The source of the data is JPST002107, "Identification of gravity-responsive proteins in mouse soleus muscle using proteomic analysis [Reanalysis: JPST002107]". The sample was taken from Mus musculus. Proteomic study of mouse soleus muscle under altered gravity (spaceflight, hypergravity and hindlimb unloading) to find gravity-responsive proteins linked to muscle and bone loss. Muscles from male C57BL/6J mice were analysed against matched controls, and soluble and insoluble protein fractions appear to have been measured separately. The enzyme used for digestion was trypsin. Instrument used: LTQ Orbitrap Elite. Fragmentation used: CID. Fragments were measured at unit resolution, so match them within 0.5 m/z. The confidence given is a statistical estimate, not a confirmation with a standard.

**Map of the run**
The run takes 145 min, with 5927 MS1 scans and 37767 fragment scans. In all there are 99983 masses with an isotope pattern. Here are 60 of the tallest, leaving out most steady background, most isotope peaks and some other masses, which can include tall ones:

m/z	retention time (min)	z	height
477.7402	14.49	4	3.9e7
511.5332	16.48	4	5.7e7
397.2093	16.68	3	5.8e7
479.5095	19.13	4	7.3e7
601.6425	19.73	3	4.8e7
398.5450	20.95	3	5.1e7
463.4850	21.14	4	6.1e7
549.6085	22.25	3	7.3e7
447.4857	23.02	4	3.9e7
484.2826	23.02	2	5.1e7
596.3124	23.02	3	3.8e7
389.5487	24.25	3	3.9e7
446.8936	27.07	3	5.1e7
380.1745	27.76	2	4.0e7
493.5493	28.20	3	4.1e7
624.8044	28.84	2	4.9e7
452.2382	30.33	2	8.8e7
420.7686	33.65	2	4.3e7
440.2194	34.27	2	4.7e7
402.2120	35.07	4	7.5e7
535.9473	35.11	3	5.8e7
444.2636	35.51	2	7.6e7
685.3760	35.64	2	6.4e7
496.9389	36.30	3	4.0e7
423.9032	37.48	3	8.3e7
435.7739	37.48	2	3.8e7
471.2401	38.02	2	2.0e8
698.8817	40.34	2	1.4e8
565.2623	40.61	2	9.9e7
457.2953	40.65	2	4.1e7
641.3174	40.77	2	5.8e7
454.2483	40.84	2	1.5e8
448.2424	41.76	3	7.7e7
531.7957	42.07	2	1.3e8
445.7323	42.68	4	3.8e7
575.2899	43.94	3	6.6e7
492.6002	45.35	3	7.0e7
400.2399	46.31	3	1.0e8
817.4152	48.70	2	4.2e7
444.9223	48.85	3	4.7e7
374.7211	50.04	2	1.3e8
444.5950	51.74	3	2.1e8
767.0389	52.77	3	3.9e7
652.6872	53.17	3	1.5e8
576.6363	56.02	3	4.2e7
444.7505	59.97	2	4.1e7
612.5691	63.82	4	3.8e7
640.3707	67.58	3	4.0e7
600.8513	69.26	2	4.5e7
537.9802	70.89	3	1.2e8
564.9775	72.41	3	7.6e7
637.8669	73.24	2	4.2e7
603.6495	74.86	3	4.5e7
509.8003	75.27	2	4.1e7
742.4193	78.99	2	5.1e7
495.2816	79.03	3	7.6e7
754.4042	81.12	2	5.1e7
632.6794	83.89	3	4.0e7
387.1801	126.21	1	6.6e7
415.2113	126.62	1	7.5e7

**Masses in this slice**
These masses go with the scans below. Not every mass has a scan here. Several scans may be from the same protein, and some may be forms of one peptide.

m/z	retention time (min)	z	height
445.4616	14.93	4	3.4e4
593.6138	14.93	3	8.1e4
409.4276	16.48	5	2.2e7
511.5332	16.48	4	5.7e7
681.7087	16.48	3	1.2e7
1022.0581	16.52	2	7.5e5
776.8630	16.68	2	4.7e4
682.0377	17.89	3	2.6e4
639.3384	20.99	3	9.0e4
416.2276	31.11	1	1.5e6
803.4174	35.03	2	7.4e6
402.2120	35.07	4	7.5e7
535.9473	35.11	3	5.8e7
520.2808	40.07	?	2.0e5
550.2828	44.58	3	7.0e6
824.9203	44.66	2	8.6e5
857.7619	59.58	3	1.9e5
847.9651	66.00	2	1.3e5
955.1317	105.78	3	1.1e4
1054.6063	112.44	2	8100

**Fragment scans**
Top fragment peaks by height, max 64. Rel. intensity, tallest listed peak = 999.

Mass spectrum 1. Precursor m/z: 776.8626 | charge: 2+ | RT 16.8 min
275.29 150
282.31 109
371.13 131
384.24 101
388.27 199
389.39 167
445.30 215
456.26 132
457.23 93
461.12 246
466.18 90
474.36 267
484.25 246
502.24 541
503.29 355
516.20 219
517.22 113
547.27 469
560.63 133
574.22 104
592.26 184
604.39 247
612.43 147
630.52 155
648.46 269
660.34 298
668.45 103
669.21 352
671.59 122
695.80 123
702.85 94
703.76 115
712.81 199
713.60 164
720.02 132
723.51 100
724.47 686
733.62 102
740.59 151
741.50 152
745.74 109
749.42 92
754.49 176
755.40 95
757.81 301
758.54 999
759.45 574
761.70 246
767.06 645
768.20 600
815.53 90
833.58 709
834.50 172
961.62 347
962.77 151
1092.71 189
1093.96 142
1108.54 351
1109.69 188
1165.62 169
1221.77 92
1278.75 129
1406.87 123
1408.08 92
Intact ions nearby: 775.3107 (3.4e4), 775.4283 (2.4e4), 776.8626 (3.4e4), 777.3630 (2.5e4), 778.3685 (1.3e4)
Peaks accounted for: y2 (275.29), y3 (388.27), b4 (461.12), y9 2+ (547.27), b5-H2O (574.22), b5 (592.26), y10 2+ (604.39), y11 2+ (669.21), y12 2+ (733.62), y7-H2O (815.53), y7 (833.58), y7 iso1 (834.50), y8 (961.62), y8 iso1 (962.77), y9 (1092.71), b10 (1165.62)
Interpretation: SEEDMKGSE(+57.02)DLKK
Posterior probability: 0.35
Not ruled out: SEEDMKGSED(+57.02)LKK, 0.20; SEEDMKGSEDLK(+57.02)K, 0.15; something else, 0.30
The doubt is over which residue is modified.

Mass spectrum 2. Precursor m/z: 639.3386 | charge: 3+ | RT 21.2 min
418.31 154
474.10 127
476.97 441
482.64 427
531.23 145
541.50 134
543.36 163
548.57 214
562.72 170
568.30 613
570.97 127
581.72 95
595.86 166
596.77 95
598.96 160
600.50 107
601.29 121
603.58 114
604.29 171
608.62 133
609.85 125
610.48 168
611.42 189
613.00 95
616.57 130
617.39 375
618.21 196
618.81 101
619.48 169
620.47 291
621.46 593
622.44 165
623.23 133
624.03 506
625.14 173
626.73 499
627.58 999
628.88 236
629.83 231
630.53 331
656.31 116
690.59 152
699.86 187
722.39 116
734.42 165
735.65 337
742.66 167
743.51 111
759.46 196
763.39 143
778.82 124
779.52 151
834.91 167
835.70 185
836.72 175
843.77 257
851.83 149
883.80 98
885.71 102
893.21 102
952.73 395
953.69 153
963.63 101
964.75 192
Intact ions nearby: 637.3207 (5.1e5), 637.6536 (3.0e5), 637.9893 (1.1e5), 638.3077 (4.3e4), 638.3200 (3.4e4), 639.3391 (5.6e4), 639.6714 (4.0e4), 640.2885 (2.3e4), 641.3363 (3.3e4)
Peaks accounted for: y9 2+ (476.97), y10 2+ (541.50), y5 (543.36), y7 (742.66), b8 (835.70), b17 2+ or y17-H2O 2+ (885.71), y9 (952.73), y9 iso1 (953.69), b9 (964.75)
Interpretation: KGQHAAEIQ(+0.98)PLAQSHATK
Posterior probability: 0.45
Not ruled out: something else, 0.55

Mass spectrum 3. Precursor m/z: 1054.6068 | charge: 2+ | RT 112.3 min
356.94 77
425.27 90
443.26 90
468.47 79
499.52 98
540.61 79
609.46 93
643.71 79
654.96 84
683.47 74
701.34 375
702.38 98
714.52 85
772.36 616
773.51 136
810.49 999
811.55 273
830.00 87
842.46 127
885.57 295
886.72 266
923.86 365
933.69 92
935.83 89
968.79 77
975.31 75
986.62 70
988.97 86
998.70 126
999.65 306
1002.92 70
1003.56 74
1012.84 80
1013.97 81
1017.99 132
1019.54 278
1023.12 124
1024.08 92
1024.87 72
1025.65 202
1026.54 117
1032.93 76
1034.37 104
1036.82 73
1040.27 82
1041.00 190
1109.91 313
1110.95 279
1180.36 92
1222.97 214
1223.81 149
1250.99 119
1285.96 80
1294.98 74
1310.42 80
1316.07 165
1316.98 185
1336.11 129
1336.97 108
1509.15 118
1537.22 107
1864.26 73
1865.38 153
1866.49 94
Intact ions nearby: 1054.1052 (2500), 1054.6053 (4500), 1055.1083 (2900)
Peaks accounted for: y4 (499.52), b7 (773.51), y8 (923.86), y18-H2O 2+ (988.97), b9 (999.65), y10 (1109.91), y10 iso1 (1110.95), y11 (1222.97), y11 iso1 (1223.81), y12 (1336.11), y12 iso1 (1336.97), y17 (1865.38), y17 iso1 (1866.49)
Interpretation: (+43.01)-AELSEEALLSVLPTIRVPK
Posterior probability: 0.80
Not ruled out: something else, 0.20

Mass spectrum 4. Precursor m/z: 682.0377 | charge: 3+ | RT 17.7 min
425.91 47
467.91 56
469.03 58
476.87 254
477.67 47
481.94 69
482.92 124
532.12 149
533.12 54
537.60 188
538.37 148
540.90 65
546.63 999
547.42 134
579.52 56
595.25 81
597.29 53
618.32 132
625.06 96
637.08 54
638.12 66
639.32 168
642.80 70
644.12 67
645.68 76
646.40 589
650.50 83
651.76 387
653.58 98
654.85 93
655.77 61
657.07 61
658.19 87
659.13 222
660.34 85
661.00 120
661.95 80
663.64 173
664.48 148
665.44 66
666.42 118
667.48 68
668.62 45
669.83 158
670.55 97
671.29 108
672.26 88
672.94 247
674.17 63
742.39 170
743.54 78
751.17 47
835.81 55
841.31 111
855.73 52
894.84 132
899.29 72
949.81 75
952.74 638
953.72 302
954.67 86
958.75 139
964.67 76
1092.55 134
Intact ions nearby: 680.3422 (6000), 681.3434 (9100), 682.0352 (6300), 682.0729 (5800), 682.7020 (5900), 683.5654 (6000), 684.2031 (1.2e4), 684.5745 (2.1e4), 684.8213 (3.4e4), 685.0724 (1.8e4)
Peaks accounted for: y9 2+ (476.87), b9 2+ (482.92), y10 2+ (540.90), b10 2+ (546.63), b12 2+ (651.76), y6 (671.29), y7 (742.39), y7 iso1 (743.54), y17 2+ (894.84), b17 2+ (899.29), y9 (952.74), y9 iso1 (953.72), y18 2+ (958.75), b9 (964.67), b10 (1092.55)
Interpretation: KKGQ(+0.98)HAAEIQPLAQSHATK
Posterior probability: 0.60
Not ruled out: KKGQHAAEIQ(+0.98)PLAQSHATK, 0.10; something else, 0.30
The doubt is over which residue is modified.

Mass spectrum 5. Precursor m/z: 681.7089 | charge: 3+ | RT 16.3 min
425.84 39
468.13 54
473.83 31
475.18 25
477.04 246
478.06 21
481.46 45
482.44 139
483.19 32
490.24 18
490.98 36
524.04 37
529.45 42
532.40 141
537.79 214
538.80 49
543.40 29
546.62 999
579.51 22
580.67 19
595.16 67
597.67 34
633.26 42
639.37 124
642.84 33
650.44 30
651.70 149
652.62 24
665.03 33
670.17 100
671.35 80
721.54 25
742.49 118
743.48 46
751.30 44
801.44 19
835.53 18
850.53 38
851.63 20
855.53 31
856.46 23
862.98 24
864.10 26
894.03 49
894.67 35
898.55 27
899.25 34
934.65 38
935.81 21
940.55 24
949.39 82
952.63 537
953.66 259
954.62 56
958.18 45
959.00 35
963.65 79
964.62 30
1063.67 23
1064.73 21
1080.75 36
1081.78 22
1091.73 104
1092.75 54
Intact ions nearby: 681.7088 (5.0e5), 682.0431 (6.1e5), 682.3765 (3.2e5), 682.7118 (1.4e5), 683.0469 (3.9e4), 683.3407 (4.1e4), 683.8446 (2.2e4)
Peaks accounted for: y9 2+ (477.04), b9 2+ (482.44), b10-H2O 2+ or b10-NH3 2+ (537.79), y5 (543.40), b10 2+ (546.62), b5 (579.51), y18 3+ (639.37), b6 (650.44), b12 2+ (651.70), b7 (721.54), y7 (742.49), y7 iso1 (743.48), b8 (850.53), b8 iso1 (851.63), y8 (855.53), y17 2+ (894.03), b17 2+ (898.55), b18 2+ or y18-H2O 2+ (949.39), y9 (952.63), y9 iso1 (953.66), y18 2+ (958.18), b9 (963.65), b9 iso1 (964.62), y10 (1080.75), y10 iso1 (1081.78), b10 (1091.73), b10 iso1 (1092.75)
Interpretation: KKGQHAAEIQPLAQSHATK
Posterior probability: 0.99

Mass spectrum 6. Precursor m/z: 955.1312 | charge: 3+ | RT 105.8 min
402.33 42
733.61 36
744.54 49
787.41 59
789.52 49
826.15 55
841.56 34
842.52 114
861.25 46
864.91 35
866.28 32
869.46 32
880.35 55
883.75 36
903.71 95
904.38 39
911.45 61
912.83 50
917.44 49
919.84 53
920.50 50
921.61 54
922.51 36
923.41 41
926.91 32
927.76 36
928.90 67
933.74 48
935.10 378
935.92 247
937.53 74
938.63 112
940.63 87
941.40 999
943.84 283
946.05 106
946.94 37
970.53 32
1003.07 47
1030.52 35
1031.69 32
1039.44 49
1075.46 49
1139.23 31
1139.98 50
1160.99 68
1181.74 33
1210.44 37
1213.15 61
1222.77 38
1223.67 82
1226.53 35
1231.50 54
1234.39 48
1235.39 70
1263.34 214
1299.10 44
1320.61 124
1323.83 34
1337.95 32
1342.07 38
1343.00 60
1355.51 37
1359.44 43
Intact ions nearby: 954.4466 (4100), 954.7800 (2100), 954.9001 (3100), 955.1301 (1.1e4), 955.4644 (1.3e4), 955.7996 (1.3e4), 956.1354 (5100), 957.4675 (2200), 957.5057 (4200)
Peaks accounted for: y4 (402.33), y26-H2O 3+ (903.71), y25 2+ (1320.61), b25 2+ (1323.83)
Interpretation: HSGDFGADAQGAMSK(+43.01)ALELFRNDIAAK
Posterior probability: 0.20
Not ruled out: (+43.01)-HSGDFGADAQGAMSKALELFRNDIAAK, 0.10; something else, 0.70
The doubt is over which residue is modified.

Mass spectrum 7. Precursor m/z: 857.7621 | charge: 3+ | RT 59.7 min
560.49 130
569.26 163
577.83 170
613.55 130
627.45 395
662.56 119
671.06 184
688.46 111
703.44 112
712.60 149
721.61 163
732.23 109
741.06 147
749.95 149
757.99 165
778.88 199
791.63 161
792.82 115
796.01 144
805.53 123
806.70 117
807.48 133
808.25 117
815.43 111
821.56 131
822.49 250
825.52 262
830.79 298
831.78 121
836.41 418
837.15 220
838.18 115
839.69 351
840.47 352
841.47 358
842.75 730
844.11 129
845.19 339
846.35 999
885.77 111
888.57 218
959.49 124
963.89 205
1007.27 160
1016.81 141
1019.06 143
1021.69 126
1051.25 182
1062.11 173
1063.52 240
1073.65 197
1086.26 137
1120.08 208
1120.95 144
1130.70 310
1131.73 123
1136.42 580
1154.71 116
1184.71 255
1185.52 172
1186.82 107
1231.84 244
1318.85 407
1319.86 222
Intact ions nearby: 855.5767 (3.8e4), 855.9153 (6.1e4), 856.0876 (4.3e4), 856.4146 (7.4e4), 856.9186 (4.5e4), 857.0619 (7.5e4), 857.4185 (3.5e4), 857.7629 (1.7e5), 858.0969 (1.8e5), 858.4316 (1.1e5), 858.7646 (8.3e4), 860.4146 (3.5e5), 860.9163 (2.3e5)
Peaks accounted for: nothing assigned
Interpretation: not identified

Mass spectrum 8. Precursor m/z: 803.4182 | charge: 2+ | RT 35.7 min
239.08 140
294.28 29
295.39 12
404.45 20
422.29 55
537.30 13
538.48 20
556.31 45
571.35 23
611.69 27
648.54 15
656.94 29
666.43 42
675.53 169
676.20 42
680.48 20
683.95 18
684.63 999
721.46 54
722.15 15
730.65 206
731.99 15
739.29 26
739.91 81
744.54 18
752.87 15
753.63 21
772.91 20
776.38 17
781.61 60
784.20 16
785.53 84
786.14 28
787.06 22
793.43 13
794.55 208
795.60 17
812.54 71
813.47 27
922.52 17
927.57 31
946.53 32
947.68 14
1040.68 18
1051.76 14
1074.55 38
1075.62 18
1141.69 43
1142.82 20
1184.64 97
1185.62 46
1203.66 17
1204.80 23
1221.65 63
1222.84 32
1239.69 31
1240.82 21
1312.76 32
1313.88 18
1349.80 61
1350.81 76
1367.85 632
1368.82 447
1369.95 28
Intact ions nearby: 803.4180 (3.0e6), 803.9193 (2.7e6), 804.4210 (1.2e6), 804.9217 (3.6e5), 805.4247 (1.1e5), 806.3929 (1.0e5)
Peaks accounted for: b2 (239.08), y2 (294.28), y3 (422.29), y9 2+ (571.35), y5-H2O (666.43), y11-H2O 2+ (675.53), y5 or y11 2+ (684.63), b12 2+ (730.65), y6 (812.54), y6 iso1 (813.47), y7 (927.57), y9 (1141.69), y9 iso1 (1142.82), b10 (1184.64), b10 iso1 (1185.62), b11 (1312.76), b11 iso1 (1313.88), y11-H2O (1349.80), y11-NH3 (1350.81), y11 (1367.85), y11 iso1 (1368.82)
Interpretation: THPETLDKFDKFK
Posterior probability: 0.99

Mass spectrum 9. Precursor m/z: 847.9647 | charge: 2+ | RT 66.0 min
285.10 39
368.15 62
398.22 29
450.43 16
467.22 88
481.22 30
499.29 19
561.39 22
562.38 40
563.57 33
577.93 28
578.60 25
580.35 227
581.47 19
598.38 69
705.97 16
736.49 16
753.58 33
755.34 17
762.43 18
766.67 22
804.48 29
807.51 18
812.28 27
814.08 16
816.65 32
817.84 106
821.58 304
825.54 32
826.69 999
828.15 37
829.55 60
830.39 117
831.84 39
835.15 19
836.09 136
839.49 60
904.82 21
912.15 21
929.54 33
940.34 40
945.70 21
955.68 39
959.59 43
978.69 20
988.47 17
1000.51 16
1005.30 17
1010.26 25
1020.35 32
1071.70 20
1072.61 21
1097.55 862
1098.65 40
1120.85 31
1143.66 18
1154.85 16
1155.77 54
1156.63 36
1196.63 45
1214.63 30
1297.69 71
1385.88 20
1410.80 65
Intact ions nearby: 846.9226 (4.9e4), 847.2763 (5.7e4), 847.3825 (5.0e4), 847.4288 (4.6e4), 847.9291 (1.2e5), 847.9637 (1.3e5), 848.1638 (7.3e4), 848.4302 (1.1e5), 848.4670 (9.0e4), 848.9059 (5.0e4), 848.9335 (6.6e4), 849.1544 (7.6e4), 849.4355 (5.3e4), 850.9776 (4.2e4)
Peaks accounted for: y3 (481.22), y9 2+ (561.39), y6 (736.49), b8 (959.59), b9 (1072.61), b10 (1143.66), b11-H2O (1196.63), b11 (1214.63)
Interpretation: ALELFRNDIAAKYK(+43.01)
Posterior probability: 0.45
Not ruled out: ALELFRNDIAAK(+43.01)YK, 0.40
The doubt is over which residue is modified.

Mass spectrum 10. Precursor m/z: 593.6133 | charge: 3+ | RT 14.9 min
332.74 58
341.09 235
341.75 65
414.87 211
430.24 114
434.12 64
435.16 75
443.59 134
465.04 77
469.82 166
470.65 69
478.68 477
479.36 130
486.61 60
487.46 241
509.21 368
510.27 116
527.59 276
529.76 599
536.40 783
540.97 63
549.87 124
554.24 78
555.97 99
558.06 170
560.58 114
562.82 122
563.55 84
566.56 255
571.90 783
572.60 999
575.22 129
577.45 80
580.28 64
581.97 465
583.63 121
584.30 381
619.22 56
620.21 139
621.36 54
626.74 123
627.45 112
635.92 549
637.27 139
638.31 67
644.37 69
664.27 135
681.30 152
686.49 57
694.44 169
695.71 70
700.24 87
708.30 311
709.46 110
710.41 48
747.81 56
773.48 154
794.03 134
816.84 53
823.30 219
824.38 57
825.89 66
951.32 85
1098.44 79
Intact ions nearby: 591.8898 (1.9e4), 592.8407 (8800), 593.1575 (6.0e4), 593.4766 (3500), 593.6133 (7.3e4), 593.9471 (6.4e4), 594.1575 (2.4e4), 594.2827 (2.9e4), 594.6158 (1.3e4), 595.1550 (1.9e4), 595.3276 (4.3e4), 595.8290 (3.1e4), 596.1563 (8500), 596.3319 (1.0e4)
Peaks accounted for: b6 2+ (341.09), b7 2+ (414.87), y4-NH3 (435.16), b8 2+ or b13 3+ (443.59), b9-H2O 2+ (469.82), b9 2+ (478.68), y5 (509.21), y5 iso1 (510.27), b10 2+ (536.40), y11 2+ (549.87), b11-H2O 2+ (562.82), b11 2+ (571.90), y6-H2O (619.22), y6-NH3 (620.21), y6-NH3 iso1 (621.36), b12-H2O 2+ or y13-H2O 2+ (626.74), y13 2+ or b12 2+ (635.92), y6 (637.27), y6 iso1 (638.31), b13 2+ or b6-NH3 (664.27), b6 (681.30), b14 2+ (700.24), y7 (708.30), y7 iso1 (709.46), y15 2+ (747.81), b15 2+ (773.48), y8 (823.30), y8 iso1 (824.38), y16 2+ (825.89), y10 (951.32), y11 (1098.44)
Interpretation: KRHSGDFGADAQGAM(+15.99)SK
Posterior probability: 0.99

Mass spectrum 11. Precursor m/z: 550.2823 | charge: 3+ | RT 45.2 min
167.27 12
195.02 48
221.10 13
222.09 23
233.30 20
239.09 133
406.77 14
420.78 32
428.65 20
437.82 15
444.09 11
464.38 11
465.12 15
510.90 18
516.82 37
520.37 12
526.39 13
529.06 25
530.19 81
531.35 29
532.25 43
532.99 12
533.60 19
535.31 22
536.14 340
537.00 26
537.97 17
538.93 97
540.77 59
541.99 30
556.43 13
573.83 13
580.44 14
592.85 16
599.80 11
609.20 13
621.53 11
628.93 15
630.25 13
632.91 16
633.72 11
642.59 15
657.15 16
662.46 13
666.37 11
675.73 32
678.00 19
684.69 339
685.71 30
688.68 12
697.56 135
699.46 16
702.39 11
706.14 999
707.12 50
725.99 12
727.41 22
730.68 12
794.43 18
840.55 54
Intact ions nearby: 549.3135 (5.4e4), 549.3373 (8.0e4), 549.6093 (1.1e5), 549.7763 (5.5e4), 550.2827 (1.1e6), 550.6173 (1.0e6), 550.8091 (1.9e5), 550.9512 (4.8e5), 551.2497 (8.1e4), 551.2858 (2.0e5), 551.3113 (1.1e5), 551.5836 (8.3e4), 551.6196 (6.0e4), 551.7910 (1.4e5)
Peaks accounted for: b2 (239.09), y12 3+ (516.82), b9 2+ (535.31), y11 2+ (706.14), y5 (727.41)
Interpretation: THPETLDKFDK(+43.01)FK
Posterior probability: 0.60
Not ruled out: THPETLDK(+43.01)FDKFK, 0.20; something else, 0.20
The doubt is over which residue is modified.

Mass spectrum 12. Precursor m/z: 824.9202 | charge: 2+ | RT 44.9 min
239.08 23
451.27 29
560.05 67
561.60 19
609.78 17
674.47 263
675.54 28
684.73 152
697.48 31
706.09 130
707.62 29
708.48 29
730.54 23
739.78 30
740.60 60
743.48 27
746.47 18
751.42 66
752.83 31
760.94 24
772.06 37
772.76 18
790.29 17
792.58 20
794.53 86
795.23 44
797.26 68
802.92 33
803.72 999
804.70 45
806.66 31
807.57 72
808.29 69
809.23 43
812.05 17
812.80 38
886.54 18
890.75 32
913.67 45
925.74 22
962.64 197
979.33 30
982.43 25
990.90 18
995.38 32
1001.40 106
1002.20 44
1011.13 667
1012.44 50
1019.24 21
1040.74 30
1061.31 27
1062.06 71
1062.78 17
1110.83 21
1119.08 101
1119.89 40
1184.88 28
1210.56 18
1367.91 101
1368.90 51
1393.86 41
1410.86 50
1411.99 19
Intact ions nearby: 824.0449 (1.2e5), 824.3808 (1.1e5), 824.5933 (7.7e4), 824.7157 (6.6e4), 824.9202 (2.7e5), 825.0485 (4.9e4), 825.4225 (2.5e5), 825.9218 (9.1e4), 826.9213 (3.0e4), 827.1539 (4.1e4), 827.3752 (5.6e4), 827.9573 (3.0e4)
Peaks accounted for: nothing assigned
Interpretation: not identified

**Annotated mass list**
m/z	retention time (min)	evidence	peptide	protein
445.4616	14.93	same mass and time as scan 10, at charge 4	KRHSGDFGADAQGAM(+15.99)SK	Mb
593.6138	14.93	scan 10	KRHSGDFGADAQGAM(+15.99)SK	Mb
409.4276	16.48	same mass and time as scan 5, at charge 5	KKGQHAAEIQPLAQSHATK	Mb
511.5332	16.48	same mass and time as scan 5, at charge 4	KKGQHAAEIQPLAQSHATK	Mb
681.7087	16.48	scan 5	KKGQHAAEIQPLAQSHATK	Mb
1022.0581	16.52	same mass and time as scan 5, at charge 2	KKGQHAAEIQPLAQSHATK	Mb
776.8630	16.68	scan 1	SEEDMKGSE(+57.02)DLKK (only a guess)	Mb, if the peptide is right
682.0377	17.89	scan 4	KKGQ(+0.98)HAAEIQPLAQSHATK (uncertain)	Mb, if the peptide is right
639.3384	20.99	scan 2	KGQHAAEIQ(+0.98)PLAQSHATK (only a guess)	Mb, if the peptide is right
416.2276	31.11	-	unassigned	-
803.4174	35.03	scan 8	THPETLDKFDKFK	Mb
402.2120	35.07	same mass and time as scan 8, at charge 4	THPETLDKFDKFK	Mb
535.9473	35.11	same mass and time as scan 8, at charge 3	THPETLDKFDKFK	Mb
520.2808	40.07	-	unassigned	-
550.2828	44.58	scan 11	THPETLDKFDK(+43.01)FK (uncertain)	Mb, if the peptide is right
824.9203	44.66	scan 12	unassigned	-
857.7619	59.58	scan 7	unassigned	-
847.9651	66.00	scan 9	ALELFRNDIAAKYK(+43.01) (site uncertain)	Mb
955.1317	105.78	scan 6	HSGDFGADAQGAMSK(+43.01)ALELFRNDIAAK (only a guess)	Mb, if the peptide is right
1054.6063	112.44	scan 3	(+43.01)-AELSEEALLSVLPTIRVPK (uncertain)	Usp5, if the peptide is right

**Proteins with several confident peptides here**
- Scans 5, 8, 9 and 10: 4 peptides of Myoglobin (Mb, P04247). These scans cover residues 36-48, 79-97 and 118-148 of its 154 residues. Scans 1, 2, 4, 6 and 11 may belong here too.